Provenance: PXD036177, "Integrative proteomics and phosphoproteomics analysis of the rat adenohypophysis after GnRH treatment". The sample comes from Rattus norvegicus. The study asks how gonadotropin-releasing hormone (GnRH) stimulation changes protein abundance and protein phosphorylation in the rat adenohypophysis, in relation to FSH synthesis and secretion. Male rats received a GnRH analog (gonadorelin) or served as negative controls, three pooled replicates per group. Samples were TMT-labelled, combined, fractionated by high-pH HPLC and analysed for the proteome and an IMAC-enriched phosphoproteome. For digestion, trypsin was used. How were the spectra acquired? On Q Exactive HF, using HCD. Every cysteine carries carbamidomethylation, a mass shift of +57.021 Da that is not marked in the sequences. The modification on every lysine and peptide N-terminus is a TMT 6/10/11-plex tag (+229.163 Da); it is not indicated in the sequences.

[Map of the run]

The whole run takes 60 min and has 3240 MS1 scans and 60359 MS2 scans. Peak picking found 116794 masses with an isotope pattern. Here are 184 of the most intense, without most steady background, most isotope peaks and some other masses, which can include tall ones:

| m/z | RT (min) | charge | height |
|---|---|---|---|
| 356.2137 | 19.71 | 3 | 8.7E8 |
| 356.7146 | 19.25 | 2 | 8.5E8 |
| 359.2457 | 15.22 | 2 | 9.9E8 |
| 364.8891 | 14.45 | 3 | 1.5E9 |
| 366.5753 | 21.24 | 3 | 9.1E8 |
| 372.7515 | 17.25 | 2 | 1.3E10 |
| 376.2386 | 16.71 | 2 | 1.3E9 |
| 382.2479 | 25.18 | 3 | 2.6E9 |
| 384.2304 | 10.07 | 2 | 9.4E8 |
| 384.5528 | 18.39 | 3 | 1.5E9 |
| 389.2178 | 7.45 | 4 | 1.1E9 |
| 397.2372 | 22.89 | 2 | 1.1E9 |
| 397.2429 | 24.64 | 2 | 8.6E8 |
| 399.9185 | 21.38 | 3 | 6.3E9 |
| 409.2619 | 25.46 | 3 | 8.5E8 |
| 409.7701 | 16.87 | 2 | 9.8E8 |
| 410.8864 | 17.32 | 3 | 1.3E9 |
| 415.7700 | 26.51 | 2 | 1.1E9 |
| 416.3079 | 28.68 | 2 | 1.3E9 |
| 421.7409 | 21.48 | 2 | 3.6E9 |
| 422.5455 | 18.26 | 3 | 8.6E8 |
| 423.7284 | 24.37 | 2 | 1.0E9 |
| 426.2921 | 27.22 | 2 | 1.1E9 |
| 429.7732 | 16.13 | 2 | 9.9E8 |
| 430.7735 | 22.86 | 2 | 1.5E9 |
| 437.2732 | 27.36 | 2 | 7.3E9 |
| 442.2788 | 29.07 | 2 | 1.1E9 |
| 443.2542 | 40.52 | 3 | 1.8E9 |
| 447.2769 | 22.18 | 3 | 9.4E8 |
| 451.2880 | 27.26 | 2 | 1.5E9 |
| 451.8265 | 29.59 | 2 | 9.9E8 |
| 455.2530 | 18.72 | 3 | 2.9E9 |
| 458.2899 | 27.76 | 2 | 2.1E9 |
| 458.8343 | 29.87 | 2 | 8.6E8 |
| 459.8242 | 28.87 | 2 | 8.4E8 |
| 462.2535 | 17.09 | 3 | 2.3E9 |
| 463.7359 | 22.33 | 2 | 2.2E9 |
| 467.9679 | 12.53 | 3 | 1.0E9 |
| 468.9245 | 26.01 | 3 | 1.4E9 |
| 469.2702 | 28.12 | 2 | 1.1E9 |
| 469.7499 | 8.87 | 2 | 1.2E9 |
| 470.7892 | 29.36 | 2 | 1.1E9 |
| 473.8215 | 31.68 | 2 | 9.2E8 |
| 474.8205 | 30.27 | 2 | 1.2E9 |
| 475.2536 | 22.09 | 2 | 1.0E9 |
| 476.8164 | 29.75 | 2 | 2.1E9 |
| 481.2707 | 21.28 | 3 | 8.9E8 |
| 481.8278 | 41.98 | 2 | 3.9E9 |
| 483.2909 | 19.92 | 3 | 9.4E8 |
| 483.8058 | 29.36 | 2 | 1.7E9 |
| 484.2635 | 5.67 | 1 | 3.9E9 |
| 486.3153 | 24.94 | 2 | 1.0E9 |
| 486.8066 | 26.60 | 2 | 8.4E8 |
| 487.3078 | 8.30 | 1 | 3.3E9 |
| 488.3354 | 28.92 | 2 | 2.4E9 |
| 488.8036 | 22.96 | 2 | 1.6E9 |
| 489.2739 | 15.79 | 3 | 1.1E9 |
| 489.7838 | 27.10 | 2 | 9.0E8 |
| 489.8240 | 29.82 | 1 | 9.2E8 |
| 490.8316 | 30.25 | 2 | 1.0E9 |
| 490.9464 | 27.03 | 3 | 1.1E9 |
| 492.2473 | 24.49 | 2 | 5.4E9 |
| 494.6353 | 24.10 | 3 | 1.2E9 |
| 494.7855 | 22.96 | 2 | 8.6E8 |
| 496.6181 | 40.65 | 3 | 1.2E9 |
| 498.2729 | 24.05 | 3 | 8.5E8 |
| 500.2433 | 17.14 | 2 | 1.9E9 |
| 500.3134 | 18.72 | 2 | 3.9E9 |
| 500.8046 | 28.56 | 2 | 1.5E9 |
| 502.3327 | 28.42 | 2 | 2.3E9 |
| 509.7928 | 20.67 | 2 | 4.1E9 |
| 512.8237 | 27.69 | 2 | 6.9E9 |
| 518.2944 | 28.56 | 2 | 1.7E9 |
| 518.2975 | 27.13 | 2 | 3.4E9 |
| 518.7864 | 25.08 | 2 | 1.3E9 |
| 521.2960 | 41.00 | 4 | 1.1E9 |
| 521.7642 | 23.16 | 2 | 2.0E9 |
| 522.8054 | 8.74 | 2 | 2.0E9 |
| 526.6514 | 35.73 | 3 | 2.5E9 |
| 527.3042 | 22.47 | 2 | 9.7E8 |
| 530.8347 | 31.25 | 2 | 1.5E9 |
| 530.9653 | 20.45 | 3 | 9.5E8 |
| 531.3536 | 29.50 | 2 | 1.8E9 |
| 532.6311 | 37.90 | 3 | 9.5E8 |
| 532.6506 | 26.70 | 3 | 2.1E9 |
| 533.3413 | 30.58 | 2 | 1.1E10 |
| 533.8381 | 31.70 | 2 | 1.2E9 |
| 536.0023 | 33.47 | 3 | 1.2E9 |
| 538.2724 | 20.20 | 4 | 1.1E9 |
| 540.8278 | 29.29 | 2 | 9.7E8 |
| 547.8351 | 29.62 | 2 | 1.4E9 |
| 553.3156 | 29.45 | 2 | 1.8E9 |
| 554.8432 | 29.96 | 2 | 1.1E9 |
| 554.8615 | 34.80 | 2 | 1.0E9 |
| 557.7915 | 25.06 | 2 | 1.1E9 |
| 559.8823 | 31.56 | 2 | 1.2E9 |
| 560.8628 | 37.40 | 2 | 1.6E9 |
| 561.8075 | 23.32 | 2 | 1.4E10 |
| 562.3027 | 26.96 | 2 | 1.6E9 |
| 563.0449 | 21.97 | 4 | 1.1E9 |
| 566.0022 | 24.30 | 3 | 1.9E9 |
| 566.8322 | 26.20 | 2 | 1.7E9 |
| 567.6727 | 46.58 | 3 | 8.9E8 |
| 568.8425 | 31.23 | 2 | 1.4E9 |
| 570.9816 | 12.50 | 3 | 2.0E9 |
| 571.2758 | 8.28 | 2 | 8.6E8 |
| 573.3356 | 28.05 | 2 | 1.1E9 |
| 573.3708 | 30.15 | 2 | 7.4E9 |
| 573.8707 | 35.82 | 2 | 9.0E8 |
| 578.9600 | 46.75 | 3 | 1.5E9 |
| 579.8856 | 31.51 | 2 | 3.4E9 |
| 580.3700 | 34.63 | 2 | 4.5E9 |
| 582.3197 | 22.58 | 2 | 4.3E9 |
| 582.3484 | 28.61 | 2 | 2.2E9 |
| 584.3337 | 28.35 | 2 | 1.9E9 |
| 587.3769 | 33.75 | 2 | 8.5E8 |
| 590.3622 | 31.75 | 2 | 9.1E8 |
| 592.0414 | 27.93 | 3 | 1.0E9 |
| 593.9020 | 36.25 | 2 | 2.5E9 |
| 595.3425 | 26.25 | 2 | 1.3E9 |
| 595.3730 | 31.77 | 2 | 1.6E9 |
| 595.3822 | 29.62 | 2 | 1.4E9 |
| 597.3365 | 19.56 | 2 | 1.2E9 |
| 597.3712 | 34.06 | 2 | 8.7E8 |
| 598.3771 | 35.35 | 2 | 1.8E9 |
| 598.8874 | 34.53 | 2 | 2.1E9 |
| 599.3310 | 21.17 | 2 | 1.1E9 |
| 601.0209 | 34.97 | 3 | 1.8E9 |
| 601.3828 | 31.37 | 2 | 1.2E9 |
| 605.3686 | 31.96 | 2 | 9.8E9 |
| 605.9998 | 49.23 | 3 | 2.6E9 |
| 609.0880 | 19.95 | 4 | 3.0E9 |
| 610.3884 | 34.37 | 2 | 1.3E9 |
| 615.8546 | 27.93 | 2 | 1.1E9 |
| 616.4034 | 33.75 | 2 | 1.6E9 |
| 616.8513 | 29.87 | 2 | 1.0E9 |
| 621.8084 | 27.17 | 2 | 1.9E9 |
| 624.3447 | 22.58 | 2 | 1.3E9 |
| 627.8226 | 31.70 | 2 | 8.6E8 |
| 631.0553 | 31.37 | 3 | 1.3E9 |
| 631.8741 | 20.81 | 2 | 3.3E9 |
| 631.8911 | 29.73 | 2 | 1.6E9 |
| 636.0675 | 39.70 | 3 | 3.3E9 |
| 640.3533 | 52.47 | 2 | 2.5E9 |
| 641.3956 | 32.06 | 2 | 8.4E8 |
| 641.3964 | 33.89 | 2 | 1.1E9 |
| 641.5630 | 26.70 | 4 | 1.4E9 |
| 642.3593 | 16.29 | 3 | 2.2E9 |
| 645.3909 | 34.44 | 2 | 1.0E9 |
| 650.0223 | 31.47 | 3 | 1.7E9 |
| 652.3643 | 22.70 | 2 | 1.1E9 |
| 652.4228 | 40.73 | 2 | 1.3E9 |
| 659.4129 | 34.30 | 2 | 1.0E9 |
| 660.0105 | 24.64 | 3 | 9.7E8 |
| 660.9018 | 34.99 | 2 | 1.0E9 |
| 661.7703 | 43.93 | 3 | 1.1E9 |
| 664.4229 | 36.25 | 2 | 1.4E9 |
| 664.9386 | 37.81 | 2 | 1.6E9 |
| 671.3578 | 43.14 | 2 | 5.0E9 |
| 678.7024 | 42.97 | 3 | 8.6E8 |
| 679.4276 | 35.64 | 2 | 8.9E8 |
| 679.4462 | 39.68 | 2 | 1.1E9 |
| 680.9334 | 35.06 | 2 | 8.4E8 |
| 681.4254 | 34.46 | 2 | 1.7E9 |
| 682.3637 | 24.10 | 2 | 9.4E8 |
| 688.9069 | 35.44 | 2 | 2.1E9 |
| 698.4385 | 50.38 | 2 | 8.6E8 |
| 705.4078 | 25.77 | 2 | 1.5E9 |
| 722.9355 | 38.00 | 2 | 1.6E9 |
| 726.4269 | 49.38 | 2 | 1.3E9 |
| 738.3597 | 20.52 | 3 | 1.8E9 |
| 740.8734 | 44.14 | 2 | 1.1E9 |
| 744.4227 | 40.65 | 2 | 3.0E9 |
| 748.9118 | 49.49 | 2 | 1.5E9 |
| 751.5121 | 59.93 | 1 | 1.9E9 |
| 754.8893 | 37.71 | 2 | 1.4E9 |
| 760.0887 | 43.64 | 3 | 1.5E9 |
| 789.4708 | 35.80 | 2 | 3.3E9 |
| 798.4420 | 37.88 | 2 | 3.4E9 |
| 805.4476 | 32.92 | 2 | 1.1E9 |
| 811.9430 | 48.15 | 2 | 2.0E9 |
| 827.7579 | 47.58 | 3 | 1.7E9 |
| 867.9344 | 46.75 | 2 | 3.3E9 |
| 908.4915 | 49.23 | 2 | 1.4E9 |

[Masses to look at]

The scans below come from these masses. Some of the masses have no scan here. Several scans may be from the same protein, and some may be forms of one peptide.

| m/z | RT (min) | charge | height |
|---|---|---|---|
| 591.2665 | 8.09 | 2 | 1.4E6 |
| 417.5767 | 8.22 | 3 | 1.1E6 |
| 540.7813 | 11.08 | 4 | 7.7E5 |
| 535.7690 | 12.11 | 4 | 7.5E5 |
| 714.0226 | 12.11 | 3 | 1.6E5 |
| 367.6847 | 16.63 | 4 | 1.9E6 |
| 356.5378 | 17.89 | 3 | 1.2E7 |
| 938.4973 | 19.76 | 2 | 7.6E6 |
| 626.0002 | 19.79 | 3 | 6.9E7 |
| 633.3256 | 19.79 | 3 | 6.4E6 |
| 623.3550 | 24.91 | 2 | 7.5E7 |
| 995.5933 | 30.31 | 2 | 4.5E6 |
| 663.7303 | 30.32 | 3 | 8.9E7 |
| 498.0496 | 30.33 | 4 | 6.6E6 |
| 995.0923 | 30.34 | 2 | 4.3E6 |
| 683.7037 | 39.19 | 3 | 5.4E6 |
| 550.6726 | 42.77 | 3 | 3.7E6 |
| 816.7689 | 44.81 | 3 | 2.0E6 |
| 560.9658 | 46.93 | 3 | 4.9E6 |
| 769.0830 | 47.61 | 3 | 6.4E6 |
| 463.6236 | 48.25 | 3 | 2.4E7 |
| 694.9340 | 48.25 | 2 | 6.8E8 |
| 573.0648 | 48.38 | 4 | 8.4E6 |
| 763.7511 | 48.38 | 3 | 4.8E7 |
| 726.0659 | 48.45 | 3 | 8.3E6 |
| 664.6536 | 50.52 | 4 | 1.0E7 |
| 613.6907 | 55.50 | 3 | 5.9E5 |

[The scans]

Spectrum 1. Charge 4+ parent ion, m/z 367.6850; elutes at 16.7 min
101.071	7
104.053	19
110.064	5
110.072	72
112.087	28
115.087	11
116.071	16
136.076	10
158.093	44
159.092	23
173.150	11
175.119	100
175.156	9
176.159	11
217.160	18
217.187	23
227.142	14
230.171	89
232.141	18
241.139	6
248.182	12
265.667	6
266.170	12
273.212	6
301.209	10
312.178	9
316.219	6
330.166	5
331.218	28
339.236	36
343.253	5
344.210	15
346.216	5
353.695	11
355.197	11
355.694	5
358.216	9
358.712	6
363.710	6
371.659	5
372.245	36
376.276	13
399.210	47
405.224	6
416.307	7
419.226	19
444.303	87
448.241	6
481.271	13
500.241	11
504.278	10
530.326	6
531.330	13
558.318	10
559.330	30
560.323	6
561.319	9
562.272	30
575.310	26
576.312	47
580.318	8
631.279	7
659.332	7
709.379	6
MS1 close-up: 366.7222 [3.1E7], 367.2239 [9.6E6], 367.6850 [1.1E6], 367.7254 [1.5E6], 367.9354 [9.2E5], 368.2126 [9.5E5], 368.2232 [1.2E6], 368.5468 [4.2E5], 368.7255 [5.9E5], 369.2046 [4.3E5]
Putative IDs:
1. NHLDQMMHGR, confident, 99%
Peak annotations:
* 101.071 = immonium Q
* 104.053 = immonium M
* 110.072 = immonium H
* 112.087 = immonium R-NH3
* 158.093 = y1-NH3+
* 175.119 = y1+
* 230.171 = cleaved tag
* 232.141 = y2+
* 241.139 = b2++
* 316.219 = a1+
* 344.210 = b1+
* 355.197 = b4++
* 371.659 = y6-NH3++
* 419.226 = b5++
* 481.271 = b2+
* 500.241 = y4+
* 631.279 = y5+
* 709.379 = b4+

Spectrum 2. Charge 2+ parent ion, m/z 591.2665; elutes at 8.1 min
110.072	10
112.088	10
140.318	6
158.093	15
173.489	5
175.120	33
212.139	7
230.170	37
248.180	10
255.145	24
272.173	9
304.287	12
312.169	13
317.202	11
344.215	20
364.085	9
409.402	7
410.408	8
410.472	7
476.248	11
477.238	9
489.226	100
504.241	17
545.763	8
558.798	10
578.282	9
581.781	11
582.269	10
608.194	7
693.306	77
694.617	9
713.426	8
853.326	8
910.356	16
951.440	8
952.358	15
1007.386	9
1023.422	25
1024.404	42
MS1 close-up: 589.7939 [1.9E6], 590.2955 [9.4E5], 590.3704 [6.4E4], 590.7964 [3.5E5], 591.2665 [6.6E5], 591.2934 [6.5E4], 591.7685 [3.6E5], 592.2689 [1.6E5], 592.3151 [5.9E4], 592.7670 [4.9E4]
Putative IDs:
1. SCTDCGPR, confident, 99%
Peak annotations:
* 112.088 = immonium R-NH3
* 158.093 = y1-NH3+
* 175.120 = y1+
* 230.170 = cleaved tag
* 255.145 = y2-NH3+
* 272.173 = y2+
* 312.169 = y3-NH3+
* 317.202 = b1+
* 477.238 = b2+
* 489.226 = y4+
* 578.282 = b3+
* 582.269 = prec-H2O++
* 693.306 = b4+
* 910.356 = b6+

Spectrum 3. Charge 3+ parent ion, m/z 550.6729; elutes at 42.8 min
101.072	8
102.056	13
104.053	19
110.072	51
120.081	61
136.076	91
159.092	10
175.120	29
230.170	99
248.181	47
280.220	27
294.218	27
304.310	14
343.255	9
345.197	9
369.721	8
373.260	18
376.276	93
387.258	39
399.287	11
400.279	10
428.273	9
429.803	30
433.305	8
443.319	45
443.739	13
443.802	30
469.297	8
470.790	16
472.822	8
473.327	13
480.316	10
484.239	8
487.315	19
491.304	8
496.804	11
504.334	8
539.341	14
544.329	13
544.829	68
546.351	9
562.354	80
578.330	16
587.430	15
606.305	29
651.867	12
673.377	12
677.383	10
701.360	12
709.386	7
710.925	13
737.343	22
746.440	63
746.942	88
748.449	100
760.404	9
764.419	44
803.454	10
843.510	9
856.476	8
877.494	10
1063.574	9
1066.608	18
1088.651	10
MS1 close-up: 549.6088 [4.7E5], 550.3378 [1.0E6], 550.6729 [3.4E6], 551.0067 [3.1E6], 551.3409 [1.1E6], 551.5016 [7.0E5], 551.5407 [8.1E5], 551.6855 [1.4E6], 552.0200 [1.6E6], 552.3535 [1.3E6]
Putative IDs:
1. KWISDWK, confident, 99%
Peak annotations:
* 159.092 = immonium W
* 230.170 = cleaved tag
* 294.218 = b1++
* 376.276 = y1+
* 387.258 = b2++
* 443.802 = b3++
* 487.315 = b4++
* 544.829 = b5++
* 562.354 = y2+
* 587.430 = b1+
* 677.383 = y3+
* 764.419 = y4+
* 877.494 = y5+
* 1063.574 = y6+
* 1088.651 = b5+

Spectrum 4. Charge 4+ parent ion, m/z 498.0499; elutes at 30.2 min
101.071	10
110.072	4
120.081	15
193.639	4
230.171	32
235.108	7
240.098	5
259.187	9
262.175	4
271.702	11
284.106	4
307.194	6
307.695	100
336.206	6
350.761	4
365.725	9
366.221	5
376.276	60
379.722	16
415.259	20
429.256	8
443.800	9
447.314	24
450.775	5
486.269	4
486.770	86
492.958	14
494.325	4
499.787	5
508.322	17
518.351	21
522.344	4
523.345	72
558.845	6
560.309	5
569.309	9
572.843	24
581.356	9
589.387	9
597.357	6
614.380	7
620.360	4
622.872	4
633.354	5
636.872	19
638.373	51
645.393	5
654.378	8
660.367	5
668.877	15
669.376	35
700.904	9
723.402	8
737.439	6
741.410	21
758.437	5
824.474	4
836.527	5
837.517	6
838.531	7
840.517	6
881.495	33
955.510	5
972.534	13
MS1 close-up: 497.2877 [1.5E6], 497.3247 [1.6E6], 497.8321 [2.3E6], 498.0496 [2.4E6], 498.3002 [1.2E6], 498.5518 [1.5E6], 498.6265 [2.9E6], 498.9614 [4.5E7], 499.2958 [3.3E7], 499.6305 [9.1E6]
Putative IDs:
1. KLWEEQQAAAK, confident, 99%
Peak annotations:
* 101.071 = immonium Q
* 230.171 = cleaved tag
* 350.761 = b2++
* 376.276 = y1+
* 443.800 = b3++
* 447.314 = y2+
* 508.322 = b4++
* 518.351 = y3+
* 572.843 = b5++
* 589.387 = y4+
* 636.872 = b6++
* 700.904 = b7++

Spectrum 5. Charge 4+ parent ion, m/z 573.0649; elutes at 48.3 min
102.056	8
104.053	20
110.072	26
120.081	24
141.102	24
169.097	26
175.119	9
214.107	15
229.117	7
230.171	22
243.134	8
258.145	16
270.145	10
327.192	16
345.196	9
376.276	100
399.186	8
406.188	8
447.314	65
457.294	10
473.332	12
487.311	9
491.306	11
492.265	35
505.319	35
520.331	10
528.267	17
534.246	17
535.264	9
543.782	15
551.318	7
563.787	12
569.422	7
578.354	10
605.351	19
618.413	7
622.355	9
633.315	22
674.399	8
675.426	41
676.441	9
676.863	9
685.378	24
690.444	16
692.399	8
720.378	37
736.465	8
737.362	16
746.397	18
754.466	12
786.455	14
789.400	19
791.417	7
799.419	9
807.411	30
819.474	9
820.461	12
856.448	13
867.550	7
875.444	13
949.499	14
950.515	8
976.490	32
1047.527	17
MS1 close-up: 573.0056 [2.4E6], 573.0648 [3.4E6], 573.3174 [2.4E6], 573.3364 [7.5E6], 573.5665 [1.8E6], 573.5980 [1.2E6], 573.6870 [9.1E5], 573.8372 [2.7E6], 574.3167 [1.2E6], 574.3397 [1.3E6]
Putative IDs:
1. DFIDSLGLLHEQNMAK, confident, 99%
Peak annotations:
* 102.056 = immonium E
* 104.053 = immonium M
* 110.072 = immonium H
* 120.081 = immonium F
* 229.117 = int ID
* 230.171 = cleaved tag
* 258.145 = int SLG
* 345.196 = b1+
* 376.276 = y1+
* 447.314 = y2+
* 492.265 = b2+
* 543.782 = y7++
* 578.354 = y3+
* 605.351 = b3+
* 676.863 = y10-NH3++
* 685.378 = y10++
* 692.399 = y4+
* 720.378 = b4+
* 789.400 = b5-H2O+
* 799.419 = b12++
* 807.411 = b5+
* 820.461 = y5+
* 856.448 = b13++
* 949.499 = y6+

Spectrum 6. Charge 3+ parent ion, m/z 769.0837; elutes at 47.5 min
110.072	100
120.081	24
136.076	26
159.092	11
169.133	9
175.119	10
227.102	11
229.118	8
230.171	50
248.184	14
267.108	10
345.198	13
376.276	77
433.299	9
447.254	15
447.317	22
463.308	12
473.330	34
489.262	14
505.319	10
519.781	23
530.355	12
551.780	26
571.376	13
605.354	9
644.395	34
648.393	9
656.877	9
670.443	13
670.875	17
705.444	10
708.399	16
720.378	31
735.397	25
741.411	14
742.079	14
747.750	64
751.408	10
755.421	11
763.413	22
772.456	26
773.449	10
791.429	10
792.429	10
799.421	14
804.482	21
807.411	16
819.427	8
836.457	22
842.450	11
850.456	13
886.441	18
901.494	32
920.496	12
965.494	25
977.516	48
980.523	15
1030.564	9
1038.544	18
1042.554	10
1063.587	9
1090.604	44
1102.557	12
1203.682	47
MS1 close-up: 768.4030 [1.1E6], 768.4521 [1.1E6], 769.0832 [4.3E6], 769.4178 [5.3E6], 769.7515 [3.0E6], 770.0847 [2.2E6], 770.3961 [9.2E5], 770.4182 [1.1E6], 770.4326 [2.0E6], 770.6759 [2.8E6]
Against scan 5, the neutral mass is about 16.00 Da heavier. The peaks in common include scan 5's b1+, b3+, b4+, b5+, b12++, y1+ and y2+. Shifted by that mass, divided by the ion's charge: scan 5's y4+ to 708.399, y5+ to 836.457, y6+ to 965.494, y7++ to 551.780.
Putative IDs:
1. DFIDSLGLLHEQNM(+15.99)AK, confident, 99%
Peak annotations:
* 110.072 = immonium H
* 120.081 = immonium F
* 229.118 = int ID
* 230.171 = cleaved tag
* 267.108 = int HE
* 345.198 = b1+
* 376.276 = y1+
* 447.317 = y2+
* 519.781 = y7-CH4SO++
* 530.355 = y3-CH4SO+
* 551.780 = y7++
* 605.354 = b3+
* 644.395 = y4-CH4SO+
* 670.875 = b10++
* 708.399 = y4+
* 720.378 = b4+
* 735.397 = b11++
* 741.411 = y11-NH3++
* 747.750 = prec-CH4SO+++
* 763.413 = prec-NH3+++
* 772.456 = y5-CH4SO+
* 799.421 = b12++
* 807.411 = b5+
* 819.427 = y5-NH3+
* 836.457 = y5+
* 901.494 = y6-CH4SO+
* 920.496 = b6+
* 965.494 = y6+
* 977.516 = b7+
* 1090.604 = b8+
* 1102.557 = y7+
* 1203.682 = b9+

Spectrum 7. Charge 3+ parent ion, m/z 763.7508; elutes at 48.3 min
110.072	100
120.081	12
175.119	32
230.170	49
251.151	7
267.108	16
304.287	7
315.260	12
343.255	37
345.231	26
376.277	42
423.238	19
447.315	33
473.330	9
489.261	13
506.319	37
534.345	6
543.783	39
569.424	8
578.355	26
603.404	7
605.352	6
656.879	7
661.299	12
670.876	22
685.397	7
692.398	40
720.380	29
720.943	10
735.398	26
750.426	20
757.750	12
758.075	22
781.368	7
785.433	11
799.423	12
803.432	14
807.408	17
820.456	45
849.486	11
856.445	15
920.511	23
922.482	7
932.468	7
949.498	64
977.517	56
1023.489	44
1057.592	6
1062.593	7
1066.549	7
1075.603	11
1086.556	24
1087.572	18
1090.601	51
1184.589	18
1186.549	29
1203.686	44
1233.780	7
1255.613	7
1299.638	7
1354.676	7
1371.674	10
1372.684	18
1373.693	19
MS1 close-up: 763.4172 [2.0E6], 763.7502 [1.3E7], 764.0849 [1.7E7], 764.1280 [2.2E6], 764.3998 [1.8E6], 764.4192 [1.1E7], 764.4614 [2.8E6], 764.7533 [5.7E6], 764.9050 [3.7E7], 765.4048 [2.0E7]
The same neutral mass as scan 5, at another charge and at about the same time. Shared peaks include scan 5's b13++, y1+, y2+, y3+, y4+, y5+, y6+ and y7++.
Putative IDs:
1. DFIDSLGLLHEQNMAK, confident, 99%
Peak annotations:
* 110.072 = immonium H
* 120.081 = immonium F
* 230.170 = cleaved tag
* 251.151 = int LH
* 267.108 = int HE
* 376.277 = y1+
* 447.315 = y2+
* 543.783 = y7++
* 578.355 = y3+
* 605.352 = b3+
* 670.876 = b10++
* 692.398 = y4+
* 720.380 = b4+
* 735.398 = b11++
* 757.750 = prec-H2O+++
* 758.075 = prec-NH3+++
* 785.433 = y12++
* 799.423 = b12++
* 803.432 = y5-NH3+
* 807.408 = b5+
* 820.456 = y5+
* 856.445 = b13++
* 932.468 = y6-NH3+
* 949.498 = y6+
* 977.517 = b7+
* 1086.556 = y7+
* 1090.601 = b8+
* 1203.686 = b9+

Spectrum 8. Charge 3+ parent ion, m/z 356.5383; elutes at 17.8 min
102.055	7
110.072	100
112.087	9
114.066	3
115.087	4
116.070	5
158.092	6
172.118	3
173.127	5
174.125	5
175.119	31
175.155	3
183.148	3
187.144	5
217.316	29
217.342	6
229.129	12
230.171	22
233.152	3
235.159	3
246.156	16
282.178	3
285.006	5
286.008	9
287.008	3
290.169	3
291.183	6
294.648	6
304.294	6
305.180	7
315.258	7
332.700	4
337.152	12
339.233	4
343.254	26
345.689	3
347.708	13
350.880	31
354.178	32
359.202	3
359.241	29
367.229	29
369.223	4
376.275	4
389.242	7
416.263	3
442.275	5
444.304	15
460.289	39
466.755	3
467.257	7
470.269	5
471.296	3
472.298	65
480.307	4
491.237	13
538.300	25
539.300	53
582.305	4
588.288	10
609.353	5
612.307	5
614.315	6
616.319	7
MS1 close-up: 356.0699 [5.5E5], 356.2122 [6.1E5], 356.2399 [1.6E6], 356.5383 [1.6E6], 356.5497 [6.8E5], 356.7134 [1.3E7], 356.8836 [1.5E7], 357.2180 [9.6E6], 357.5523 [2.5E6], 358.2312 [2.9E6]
Putative IDs:
1. HLPGVCR, fairly confident, 90%
Peak annotations:
* 110.072 = immonium H
* 112.087 = immonium R-NH3
* 158.092 = y1-NH3+
* 175.119 = y1+
* 230.171 = cleaved tag
* 294.648 = y5++
* 339.233 = a1+
* 367.229 = b1+
* 480.307 = b2+
* 491.237 = y4+
* 588.288 = y5+

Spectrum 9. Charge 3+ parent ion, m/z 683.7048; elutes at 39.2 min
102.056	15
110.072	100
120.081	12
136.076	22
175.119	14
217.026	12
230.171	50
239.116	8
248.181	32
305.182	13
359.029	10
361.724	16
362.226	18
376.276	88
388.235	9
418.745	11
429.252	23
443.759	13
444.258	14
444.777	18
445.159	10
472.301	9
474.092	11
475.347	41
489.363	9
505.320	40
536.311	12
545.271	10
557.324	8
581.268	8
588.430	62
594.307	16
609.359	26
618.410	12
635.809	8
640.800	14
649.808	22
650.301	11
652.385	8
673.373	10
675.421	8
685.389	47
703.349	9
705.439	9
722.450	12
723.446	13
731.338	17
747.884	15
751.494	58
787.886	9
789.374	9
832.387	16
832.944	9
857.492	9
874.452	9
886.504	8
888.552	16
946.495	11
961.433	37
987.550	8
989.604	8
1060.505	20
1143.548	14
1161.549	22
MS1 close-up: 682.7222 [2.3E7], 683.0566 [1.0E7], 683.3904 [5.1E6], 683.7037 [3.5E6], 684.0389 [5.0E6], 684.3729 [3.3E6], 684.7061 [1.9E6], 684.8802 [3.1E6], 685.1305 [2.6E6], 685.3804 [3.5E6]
Putative IDs:
1. DAETGEEVTHYLVK, confident, 99%
Peak annotations:
* 102.056 = immonium E
* 110.072 = immonium H
* 136.076 = immonium Y
* 230.171 = cleaved tag
* 239.116 = int TH
* 376.276 = y1+
* 388.235 = a2+
* 444.777 = y5++
* 475.347 = y2+
* 545.271 = b3+
* 588.430 = y3+
* 609.359 = y8++
* 640.800 = b10-H2O++
* 649.808 = b10++
* 703.349 = b5+
* 731.338 = b11++
* 751.494 = y4+
* 787.886 = b12++
* 832.387 = b6+
* 888.552 = y5+
* 961.433 = b7+
* 989.604 = y6+
* 1060.505 = b8+
* 1143.548 = b9-H2O+
* 1161.549 = b9+

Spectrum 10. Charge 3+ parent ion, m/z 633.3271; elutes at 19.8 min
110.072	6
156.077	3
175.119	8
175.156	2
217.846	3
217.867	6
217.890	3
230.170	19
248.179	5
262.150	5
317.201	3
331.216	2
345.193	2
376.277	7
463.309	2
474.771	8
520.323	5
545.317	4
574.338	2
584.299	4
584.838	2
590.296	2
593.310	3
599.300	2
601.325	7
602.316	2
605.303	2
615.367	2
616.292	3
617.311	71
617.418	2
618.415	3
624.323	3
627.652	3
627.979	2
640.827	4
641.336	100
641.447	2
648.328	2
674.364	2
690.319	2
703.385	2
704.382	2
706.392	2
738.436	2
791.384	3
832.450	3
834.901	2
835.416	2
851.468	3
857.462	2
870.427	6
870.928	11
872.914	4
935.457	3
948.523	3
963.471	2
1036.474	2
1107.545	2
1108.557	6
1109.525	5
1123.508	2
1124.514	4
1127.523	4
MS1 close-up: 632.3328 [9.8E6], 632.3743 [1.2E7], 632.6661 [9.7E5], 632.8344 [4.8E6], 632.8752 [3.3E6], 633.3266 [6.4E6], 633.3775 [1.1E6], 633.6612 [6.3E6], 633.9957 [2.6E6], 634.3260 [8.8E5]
Putative IDs:
1. SGGADPSLQQGEGSK and a sodium ion in place of a proton (+21.982 Da), position not fixed by the fragments, tentative, 40%
Peak annotations:
* 230.170 = cleaved tag
* 317.201 = b1+
* 376.277 = y1+
* 463.309 = y2+
* 584.299 = y9-NH3++
* 599.300 = b5-H2O+
* 617.311 = b5+
* 627.652 = prec-NH3+++
* 641.336 = y10++
* 791.384 = y14++

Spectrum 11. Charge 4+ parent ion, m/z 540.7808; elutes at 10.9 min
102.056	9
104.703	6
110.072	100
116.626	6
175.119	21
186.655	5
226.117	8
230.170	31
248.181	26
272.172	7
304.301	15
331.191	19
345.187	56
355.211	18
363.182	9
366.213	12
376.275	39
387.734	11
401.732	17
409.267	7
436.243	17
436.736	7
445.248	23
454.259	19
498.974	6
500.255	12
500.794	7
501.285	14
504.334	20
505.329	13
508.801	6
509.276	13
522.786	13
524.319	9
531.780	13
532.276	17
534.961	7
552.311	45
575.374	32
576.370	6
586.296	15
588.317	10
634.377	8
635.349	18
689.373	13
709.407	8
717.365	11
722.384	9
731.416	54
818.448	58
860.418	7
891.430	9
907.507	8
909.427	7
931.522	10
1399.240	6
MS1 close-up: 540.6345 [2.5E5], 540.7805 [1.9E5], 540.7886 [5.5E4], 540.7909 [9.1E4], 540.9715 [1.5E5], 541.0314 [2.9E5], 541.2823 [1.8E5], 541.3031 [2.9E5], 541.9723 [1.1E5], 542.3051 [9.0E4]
Putative IDs:
1. SPSSESSPQHPTPPSRPR, confident, 99%
Peak annotations:
* 102.056 = immonium E
* 110.072 = immonium H
* 175.119 = y1+
* 230.170 = cleaved tag
* 272.172 = y2+
* 355.211 = y6++
* 445.248 = y8-H2O++
* 454.259 = y8++
* 501.285 = b3+
* 522.786 = y9++
* 588.317 = b4+
* 635.349 = y11++
* 709.407 = y6+
* 717.365 = b5+
* 722.384 = y13++
* 891.430 = b7+
* 907.507 = y8+

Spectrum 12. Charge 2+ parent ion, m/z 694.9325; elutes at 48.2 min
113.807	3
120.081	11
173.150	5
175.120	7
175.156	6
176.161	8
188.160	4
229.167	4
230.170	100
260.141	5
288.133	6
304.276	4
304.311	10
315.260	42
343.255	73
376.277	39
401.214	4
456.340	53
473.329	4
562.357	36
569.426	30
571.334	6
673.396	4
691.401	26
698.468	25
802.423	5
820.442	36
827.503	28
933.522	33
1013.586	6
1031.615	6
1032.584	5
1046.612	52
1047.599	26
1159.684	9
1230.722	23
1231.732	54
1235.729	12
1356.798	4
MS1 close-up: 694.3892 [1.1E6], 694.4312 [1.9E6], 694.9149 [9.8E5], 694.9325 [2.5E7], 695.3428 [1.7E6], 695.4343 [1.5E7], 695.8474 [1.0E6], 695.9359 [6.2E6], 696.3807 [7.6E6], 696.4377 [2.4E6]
Putative IDs:
1. ILIEEWK, confident, 99%
Peak annotations:
* 230.170 = cleaved tag
* 315.260 = a1+
* 343.255 = b1+
* 376.277 = y1+
* 456.340 = b2+
* 562.357 = y2+
* 569.426 = b3+
* 691.401 = y3+
* 698.468 = b4+
* 820.442 = y4+
* 827.503 = b5+
* 933.522 = y5+
* 1013.586 = b6+
* 1046.612 = y6+

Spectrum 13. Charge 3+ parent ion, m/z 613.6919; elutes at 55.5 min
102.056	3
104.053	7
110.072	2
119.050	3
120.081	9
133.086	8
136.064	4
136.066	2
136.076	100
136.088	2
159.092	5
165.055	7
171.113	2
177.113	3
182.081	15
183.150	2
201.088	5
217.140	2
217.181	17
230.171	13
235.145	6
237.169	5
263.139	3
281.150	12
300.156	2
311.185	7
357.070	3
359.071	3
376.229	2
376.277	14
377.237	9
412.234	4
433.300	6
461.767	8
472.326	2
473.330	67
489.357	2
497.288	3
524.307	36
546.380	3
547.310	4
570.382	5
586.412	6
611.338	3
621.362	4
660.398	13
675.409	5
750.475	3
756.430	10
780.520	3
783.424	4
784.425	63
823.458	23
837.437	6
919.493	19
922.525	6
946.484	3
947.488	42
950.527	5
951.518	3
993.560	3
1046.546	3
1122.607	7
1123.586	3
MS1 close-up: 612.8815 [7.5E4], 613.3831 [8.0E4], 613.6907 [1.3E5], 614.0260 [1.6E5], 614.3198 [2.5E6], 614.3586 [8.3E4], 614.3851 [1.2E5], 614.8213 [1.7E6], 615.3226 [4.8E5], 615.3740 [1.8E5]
Putative IDs:
1. SVMLYVAEMIPK, confident, 99%
Peak annotations:
* 102.056 = immonium E
* 104.053 = immonium M
* 136.076 = immonium Y
* 230.171 = cleaved tag
* 237.169 = y2++
* 300.156 = int VAE
* 376.277 = y1+
* 473.330 = y2+
* 547.310 = b3+
* 586.412 = y3+
* 660.398 = b4+
* 823.458 = b5+
* 922.525 = b6+
* 993.560 = b7+
* 1122.607 = b8+

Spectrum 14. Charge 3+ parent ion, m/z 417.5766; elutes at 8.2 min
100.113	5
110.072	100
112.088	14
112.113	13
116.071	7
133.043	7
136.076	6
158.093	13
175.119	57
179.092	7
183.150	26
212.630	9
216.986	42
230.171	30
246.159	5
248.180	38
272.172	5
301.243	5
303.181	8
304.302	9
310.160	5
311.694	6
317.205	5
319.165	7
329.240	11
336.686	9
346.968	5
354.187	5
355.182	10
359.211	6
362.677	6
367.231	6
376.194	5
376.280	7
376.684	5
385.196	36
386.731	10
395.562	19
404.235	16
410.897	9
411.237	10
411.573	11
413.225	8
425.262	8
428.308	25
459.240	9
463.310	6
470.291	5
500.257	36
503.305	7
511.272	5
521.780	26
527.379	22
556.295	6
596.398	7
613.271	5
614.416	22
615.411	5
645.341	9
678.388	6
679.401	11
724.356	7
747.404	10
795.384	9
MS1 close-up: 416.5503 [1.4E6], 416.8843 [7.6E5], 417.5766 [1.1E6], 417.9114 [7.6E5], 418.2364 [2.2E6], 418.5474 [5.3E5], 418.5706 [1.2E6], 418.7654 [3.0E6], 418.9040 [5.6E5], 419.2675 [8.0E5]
Putative IDs:
1. VVVSHSTHR, confident, 99%
Peak annotations:
* 110.072 = immonium H
* 112.088 = immonium R-NH3
* 158.093 = y1-NH3+
* 175.119 = y1+
* 230.171 = cleaved tag
* 301.243 = a1+
* 310.160 = y5-H2O++
* 319.165 = y5++
* 329.240 = b1+
* 362.677 = y6++
* 367.231 = b5-H2O++
* 411.573 = prec-H2O+++
* 413.225 = y3+
* 428.308 = b2+
* 500.257 = y4+
* 527.379 = b3+
* 596.398 = b4-H2O+
* 614.416 = b4+
* 724.356 = y6+

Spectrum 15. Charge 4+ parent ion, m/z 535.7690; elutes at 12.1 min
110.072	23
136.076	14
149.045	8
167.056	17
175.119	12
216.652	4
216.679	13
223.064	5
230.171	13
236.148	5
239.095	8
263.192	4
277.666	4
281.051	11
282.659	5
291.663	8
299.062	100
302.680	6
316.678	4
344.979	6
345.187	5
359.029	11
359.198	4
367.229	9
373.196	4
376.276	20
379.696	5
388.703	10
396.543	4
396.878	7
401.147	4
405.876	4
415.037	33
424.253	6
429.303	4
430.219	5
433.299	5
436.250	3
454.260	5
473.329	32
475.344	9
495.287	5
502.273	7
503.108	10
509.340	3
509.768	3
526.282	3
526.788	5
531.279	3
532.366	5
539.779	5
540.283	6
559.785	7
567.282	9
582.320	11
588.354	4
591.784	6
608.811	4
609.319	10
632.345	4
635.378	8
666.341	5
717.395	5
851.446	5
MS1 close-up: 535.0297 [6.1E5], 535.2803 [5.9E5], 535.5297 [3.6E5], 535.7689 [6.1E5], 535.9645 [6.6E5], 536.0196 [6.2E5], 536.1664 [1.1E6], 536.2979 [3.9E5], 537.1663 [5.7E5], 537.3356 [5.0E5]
Putative IDs:
1. HSQYNVDGSM(+15.99)EKDR, confident, 99%
Peak annotations:
* 110.072 = immonium H
* 136.076 = immonium Y
* 175.119 = y1+
* 230.171 = cleaved tag
* 282.659 = b3-H2O++
* 291.663 = b3++
* 367.229 = b1+
* 373.196 = b4++
* 430.219 = b5++
* 436.250 = b2-H2O+
* 454.260 = b2+
* 559.785 = y8-CH4SO++
* 582.320 = b3+
* 591.784 = y8++

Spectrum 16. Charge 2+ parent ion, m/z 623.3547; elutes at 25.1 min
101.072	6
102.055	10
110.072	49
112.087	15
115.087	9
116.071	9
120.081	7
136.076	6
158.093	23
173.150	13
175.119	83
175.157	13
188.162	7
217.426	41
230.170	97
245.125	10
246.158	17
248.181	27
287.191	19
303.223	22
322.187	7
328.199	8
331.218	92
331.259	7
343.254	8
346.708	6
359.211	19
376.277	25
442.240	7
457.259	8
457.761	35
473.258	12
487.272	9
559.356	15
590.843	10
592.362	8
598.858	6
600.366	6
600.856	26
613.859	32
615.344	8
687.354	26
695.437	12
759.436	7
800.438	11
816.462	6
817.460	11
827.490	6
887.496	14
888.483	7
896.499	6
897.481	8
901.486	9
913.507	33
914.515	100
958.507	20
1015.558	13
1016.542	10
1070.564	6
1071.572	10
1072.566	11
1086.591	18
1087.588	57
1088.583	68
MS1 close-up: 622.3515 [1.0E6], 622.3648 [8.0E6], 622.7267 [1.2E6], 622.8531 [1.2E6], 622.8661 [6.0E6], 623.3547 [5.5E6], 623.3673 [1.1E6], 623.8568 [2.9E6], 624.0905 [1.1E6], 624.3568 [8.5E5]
Putative IDs:
1. EQAELTGIR, confident, 99%
Peak annotations:
* 101.072 = immonium Q
* 102.055 = immonium E
* 112.087 = immonium R-NH3
* 158.093 = y1-NH3+
* 175.119 = y1+
* 230.170 = cleaved tag
* 328.199 = y3-NH3+
* 331.218 = a1+
* 359.211 = b1+
* 487.272 = b2+
* 559.356 = y5+
* 687.354 = b4+
* 759.436 = y7+
* 800.438 = b5+
* 887.496 = y8+
* 901.486 = b6+
* 958.507 = b7+

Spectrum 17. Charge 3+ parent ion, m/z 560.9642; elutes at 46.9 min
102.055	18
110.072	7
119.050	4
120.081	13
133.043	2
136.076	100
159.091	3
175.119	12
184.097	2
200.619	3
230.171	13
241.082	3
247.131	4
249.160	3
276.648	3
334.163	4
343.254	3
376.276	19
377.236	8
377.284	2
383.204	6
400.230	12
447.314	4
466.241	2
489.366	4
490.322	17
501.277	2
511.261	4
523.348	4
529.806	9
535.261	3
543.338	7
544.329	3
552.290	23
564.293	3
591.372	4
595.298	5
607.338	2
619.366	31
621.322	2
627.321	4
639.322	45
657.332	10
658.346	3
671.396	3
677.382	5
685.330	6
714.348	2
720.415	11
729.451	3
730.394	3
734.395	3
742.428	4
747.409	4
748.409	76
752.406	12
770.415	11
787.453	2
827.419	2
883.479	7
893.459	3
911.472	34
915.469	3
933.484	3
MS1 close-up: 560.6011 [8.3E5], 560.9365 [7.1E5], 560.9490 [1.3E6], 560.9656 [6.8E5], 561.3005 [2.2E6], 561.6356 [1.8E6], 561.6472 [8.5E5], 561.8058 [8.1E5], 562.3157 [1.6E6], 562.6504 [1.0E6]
Putative IDs:
1. FLEEYLSST(-18.01)PQR, tentative, 40%
2. FLEEYLSS(-18.01)TPQR, doubtful, 35%
3. FLEEYLS(-18.01)STPQR, doubtful, 10%
Peak annotations, taking the likeliest candidate:
* 102.055 = immonium E
* 120.081 = immonium F
* 136.076 = immonium Y
* 175.119 = y1+
* 200.619 = y3++
* 230.171 = cleaved tag
* 276.648 = y5-H2O++
* 377.236 = b1+
* 383.204 = y3-NH3+
* 400.230 = y3+
* 466.241 = y4-NH3+
* 490.322 = b2+
* 552.290 = y5-H2O+
* 591.372 = a3+
* 619.366 = b3+
* 639.322 = y6-H2O+
* 657.332 = y6+
* 720.415 = a4+
* 730.394 = b4-H2O+
* 748.409 = b4+
* 752.406 = y7-H2O+
* 770.415 = y7+
* 883.479 = a5+
* 893.459 = b5-H2O+
* 911.472 = b5+
* 915.469 = y8-H2O+
* 933.484 = y8+

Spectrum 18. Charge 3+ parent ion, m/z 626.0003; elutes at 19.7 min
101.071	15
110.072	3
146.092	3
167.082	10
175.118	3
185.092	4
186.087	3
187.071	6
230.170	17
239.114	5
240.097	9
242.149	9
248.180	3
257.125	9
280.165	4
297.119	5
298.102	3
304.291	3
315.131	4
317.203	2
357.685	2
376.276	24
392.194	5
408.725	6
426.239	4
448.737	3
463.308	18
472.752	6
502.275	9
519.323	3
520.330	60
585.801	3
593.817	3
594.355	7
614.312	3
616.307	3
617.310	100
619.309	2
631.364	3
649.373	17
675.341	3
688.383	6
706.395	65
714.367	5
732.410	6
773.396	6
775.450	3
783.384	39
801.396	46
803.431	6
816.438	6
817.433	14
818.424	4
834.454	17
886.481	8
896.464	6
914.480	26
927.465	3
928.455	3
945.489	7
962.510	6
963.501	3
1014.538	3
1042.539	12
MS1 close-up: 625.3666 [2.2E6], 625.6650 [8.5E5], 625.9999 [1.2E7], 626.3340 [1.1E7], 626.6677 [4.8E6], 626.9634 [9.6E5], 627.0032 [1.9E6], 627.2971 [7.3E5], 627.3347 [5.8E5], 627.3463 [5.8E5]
Putative IDs:
1. SGGADPSLQQGEGSK, confident, 99%
Peak annotations:
* 101.071 = immonium Q
* 167.082 = int PS-H2O
* 185.092 = int PS
* 186.087 = int QG
* 187.071 = int AD
* 230.170 = cleaved tag
* 242.149 = int LQ
* 257.125 = int QQ
* 297.119 = int QGE-H2O
* 315.131 = int QGE
* 317.203 = b1+
* 376.276 = y1+
* 408.725 = y6-H2O++
* 463.308 = y2+
* 472.752 = y7-H2O++
* 520.330 = y3+
* 617.310 = b5+
* 631.364 = y4-H2O+
* 649.373 = y4+
* 688.383 = y5-H2O+
* 706.395 = y5+
* 714.367 = b6+
* 773.396 = a7+
* 783.384 = b7-H2O+
* 801.396 = b7+
* 816.438 = y6-H2O+
* 817.433 = y6-NH3+
* 834.454 = y6+
* 886.481 = a8+
* 896.464 = b8-H2O+
* 914.480 = b8+
* 945.489 = y7-NH3+
* 962.510 = y7+
* 1014.538 = a9+
* 1042.539 = b9+

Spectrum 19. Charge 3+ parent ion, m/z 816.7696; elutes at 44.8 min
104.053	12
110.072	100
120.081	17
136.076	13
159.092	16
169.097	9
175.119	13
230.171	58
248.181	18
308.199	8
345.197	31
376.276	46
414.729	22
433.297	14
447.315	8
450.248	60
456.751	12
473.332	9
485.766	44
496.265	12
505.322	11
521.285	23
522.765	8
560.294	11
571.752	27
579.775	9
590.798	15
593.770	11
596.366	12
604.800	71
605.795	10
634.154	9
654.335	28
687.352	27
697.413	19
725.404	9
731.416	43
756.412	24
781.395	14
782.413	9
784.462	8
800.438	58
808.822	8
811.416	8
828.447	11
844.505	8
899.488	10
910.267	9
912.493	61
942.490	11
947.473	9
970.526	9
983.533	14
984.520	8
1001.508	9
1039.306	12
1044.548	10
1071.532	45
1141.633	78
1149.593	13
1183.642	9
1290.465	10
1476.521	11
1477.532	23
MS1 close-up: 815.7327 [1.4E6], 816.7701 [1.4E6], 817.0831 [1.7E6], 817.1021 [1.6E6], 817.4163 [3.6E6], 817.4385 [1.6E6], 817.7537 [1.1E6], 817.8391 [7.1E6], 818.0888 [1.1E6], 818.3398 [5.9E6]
Putative IDs:
1. N(+0.98)GSAPVWEHVPAELPEEK, confident, 99%
Peak annotations:
* 110.072 = immonium H
* 159.092 = immonium W
* 230.171 = cleaved tag
* 345.197 = b1+
* 376.276 = y1+
* 505.322 = y2+
* 560.294 = b4+
* 604.800 = b9++
* 654.335 = b10++
* 731.416 = y4+
* 756.412 = b6+
* 844.505 = y5+
* 942.490 = b7+
* 1071.532 = b8+
* 1141.633 = y8+

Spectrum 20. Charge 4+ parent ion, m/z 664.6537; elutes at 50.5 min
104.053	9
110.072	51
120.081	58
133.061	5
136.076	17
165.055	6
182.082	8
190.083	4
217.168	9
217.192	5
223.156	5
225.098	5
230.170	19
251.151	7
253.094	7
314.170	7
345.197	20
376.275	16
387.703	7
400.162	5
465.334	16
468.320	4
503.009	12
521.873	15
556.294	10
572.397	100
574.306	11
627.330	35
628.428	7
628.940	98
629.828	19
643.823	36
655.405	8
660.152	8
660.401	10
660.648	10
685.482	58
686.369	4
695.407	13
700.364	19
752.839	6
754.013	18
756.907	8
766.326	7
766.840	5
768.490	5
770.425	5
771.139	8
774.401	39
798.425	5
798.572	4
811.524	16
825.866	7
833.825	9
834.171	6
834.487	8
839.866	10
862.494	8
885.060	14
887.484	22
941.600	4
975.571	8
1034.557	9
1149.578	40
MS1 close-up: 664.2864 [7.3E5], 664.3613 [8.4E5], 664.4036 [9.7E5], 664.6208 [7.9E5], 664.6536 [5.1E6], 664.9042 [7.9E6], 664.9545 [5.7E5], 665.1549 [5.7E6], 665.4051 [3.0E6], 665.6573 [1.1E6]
Putative IDs:
1. DPNAFLFDHLLTLKPVK, confident, 99%
Peak annotations:
* 110.072 = immonium H
* 120.081 = immonium F
* 223.156 = int HL-CO
* 225.098 = int DH-CO
* 230.170 = cleaved tag
* 251.151 = int HL
* 253.094 = int DH
* 345.197 = b1+
* 376.275 = y1+
* 400.162 = int FDH
* 465.334 = y4++
* 503.009 = y9+++
* 521.873 = y5++
* 556.294 = b3+
* 572.397 = y3+
* 627.330 = b4+
* 628.940 = y7++
* 643.823 = b9++
* 660.152 = prec-H2O++++
* 660.401 = prec-NH3++++
* 660.648 = prec-NH3++++ 13C
* 685.482 = y8++
* 695.407 = b14+++
* 700.364 = b10++
* 754.013 = y9++
* 756.907 = b11++
* 771.139 = y16+++
* 774.401 = b5+
* 798.425 = b12-H2O++
* 811.524 = y10++
* 885.060 = y11++
* 887.484 = b6+
* 941.600 = y12++
* 1034.557 = b7+
* 1149.578 = b8+

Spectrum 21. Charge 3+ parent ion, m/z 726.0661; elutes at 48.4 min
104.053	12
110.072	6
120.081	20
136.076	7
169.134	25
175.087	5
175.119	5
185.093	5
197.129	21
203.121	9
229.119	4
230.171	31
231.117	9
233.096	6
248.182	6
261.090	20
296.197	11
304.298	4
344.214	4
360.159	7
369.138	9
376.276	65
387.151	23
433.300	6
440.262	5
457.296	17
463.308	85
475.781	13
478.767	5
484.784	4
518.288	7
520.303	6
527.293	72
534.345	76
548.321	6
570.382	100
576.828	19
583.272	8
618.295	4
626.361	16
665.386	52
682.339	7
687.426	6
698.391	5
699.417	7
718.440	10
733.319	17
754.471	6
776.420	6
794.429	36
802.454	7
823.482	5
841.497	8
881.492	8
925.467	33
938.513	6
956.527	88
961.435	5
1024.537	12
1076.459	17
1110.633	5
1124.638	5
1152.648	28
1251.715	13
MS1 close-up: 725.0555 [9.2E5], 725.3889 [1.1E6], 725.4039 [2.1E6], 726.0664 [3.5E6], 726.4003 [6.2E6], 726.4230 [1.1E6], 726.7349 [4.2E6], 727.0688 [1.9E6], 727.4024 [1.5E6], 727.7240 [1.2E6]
Putative IDs:
1. NLLPSSDPVVMEMASK, confident, 99%
Peak annotations:
* 104.053 = immonium M
* 169.134 = int PV-CO
* 185.093 = int PS
* 197.129 = int PV
* 203.121 = int VM-CO
* 230.171 = cleaved tag
* 231.117 = int VM
* 233.096 = int ME-CO
* 261.090 = int ME
* 296.197 = int PVV
* 344.214 = b1+
* 360.159 = int VME
* 376.276 = y1+
* 387.151 = int PSSD
* 457.296 = b2+
* 463.308 = y2+
* 534.345 = y3+
* 570.382 = b3+
* 583.272 = int PSSDPV
* 665.386 = y4+
* 754.471 = b5+
* 776.420 = y5-H2O+
* 794.429 = y5+
* 823.482 = b6-H2O+
* 841.497 = b6+
* 925.467 = y6+
* 938.513 = b7-H2O+
* 956.527 = b7+
* 1024.537 = y7+
* 1152.648 = b9+
* 1251.715 = b10+

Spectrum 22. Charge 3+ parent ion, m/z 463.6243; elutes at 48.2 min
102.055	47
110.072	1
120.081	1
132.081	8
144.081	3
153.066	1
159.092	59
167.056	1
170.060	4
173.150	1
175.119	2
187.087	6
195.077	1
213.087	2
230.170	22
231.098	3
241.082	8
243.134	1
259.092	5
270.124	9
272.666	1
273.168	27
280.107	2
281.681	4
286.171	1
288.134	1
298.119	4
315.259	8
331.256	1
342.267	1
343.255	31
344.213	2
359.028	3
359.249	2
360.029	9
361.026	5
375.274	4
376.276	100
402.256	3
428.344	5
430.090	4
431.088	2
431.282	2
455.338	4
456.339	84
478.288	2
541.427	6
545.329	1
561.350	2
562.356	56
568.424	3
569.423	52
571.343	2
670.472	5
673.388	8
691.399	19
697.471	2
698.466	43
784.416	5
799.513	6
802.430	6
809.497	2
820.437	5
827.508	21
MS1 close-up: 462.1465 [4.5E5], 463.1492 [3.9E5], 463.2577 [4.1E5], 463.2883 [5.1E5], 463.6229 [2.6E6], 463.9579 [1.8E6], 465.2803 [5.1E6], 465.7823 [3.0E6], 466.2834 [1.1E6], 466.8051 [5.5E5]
Same neutral mass as scan 12, at another charge and at about the same time. The peaks in common include scan 12's b2+, b3+, b4+, b5+, y1+, y2+, y3+ and y4+.
Putative IDs:
1. ILIEEWK, confident, 99%
Peak annotations:
* 102.055 = immonium E
* 159.092 = immonium W
* 230.170 = cleaved tag
* 231.098 = int EE-CO
* 241.082 = int EE-H2O
* 243.134 = int IE
* 259.092 = int EE
* 273.168 = y2-NH3++
* 281.681 = y2++
* 315.259 = a1+
* 343.255 = b1+
* 359.249 = y1-NH3+
* 376.276 = y1+
* 428.344 = a2+
* 456.339 = b2+
* 541.427 = a3+
* 545.329 = y2-NH3+
* 562.356 = y2+
* 569.423 = b3+
* 670.472 = a4+
* 673.388 = y3-H2O+
* 691.399 = y3+
* 698.466 = b4+
* 799.513 = a5+
* 802.430 = y4-H2O+
* 809.497 = b5-H2O+
* 820.437 = y4+
* 827.508 = b5+

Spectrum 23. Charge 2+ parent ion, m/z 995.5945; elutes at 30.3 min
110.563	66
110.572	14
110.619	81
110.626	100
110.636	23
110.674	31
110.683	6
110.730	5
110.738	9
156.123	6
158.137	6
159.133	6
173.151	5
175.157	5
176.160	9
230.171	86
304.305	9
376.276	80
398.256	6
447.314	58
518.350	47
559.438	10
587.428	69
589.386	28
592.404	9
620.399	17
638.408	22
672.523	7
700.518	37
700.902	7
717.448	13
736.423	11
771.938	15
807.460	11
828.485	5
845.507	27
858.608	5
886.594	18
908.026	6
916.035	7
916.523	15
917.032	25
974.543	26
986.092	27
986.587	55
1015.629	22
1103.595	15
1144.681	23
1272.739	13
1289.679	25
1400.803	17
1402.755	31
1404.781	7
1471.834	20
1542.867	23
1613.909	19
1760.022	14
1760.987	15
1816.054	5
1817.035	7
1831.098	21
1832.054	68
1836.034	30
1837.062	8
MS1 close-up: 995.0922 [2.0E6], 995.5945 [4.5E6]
Putative IDs:
1. KLWEEQQAAAK as its M+1 isotope, confident, 99%
Peak annotations:
* 230.171 = cleaved tag
* 376.276 = y1+
* 447.314 = y2+
* 518.350 = y3+
* 559.438 = a1+
* 587.428 = b1+
* 589.386 = y4+
* 672.523 = a2+
* 700.518 = b2+
* 700.902 = b7++
* 717.448 = y5+
* 736.423 = b8++
* 771.938 = b9++
* 807.460 = b10++
* 828.485 = y6-NH3+
* 845.507 = y6+
* 858.608 = a3+
* 886.594 = b3+
* 974.543 = y7+
* 986.092 = prec-H2O++
* 986.587 = prec-NH3++
* 1015.629 = b4+
* 1103.595 = y8+
* 1144.681 = b5+
* 1272.739 = b6+
* 1289.679 = y9+
* 1400.803 = b7+
* 1402.755 = y10+
* 1471.834 = b8+
* 1542.867 = b9+
* 1613.909 = b10+

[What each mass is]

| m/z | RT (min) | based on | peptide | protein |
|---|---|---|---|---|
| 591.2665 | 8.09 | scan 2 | SCTDCGPR | Chd6 |
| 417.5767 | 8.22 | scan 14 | VVVSHSTHR | Eif3m |
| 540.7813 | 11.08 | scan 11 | SPSSESSPQHPTPPSRPR | Map2k7 |
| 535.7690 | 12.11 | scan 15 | HSQYNVDGSM(+15.99)EKDR | Pgam5 |
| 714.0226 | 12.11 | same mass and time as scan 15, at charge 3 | HSQYNVDGSM(+15.99)EKDR | Pgam5 |
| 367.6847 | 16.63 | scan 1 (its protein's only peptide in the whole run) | NHLDQMMHGR | Slfn5 (rests on one peptide) |
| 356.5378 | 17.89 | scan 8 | HLPGVCR | Pgam5 |
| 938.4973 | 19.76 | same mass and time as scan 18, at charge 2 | SGGADPSLQQGEGSK | Srp19 |
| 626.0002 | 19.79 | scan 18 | SGGADPSLQQGEGSK | Srp19 |
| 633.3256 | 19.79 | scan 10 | SGGADPSLQQGEGSK and a sodium ion in place of a proton (+21.982 Da), position not fixed by the fragments (only a guess) | Srp19, if the peptide is right |
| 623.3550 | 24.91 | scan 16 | EQAELTGIR | Pgam5 |
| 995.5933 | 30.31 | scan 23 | KLWEEQQAAAK as its M+1 isotope | Prkcsh |
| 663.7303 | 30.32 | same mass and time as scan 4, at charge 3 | KLWEEQQAAAK | Prkcsh |
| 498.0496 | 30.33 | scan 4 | KLWEEQQAAAK | Prkcsh |
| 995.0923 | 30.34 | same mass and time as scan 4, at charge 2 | KLWEEQQAAAK | Prkcsh |
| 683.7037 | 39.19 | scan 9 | DAETGEEVTHYLVK | Chd6 |
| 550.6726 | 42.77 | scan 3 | KWISDWK | Eif3m |
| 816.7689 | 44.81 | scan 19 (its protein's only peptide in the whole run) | N(+0.98)GSAPVWEHVPAELPEEK | Utp15 (rests on one peptide) |
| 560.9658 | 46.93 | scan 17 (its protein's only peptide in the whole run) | FLEEYLSST(-18.01)PQR (site uncertain) | Dad1 (rests on one peptide) |
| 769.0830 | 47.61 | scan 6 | DFIDSLGLLHEQNM(+15.99)AK | Eif3m |
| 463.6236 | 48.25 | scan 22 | ILIEEWK | Prkcsh |
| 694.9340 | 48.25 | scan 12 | ILIEEWK | Prkcsh |
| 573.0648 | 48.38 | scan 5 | DFIDSLGLLHEQNMAK | Eif3m |
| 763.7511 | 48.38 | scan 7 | DFIDSLGLLHEQNMAK | Eif3m |
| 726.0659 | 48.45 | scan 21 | NLLPSSDPVVMEMASK | Mtor |
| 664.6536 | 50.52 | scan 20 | DPNAFLFDHLLTLKPVK | Eif3m |
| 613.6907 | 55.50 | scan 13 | SVMLYVAEMIPK | Srp19 |

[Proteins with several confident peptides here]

- Scans 2 and 9: 2 peptides of Chromodomain-helicase-DNA-binding protein 6 (Chd6, D3ZA12). These scans cover residues 170-177 and 387-400 of its 2698 residues.
- Scans 3, 5, 6, 7, 14 and 20: 4 peptides of Eukaryotic translation initiation factor 3 subunit M (Eif3m, A6HNV6). These scans cover residues 149-155, 214-230, 261-276 and 332-340 of its 374 residues.
- Scans 4, 12, 22 and 23: 2 peptides of Glucosidase 2 subunit beta (Prkcsh, F7EM53). These scans cover residues 142-148 and 195-205 of its 525 residues.
- Scans 8, 15 and 16: 3 peptides of Serine/threonine-protein phosphatase PGAM5, mitochondrial (Pgam5, Q562B5). These scans cover residues 104-117, 125-133 and 162-168 of its 288 residues.
- Scans 13 and 18: 2 peptides of Signal recognition particle 19 kDa protein (Srp19, A0A8I6AFH8). These scans cover residues 103-114 and 122-136 of its 144 residues. Scan 10 may belong here too.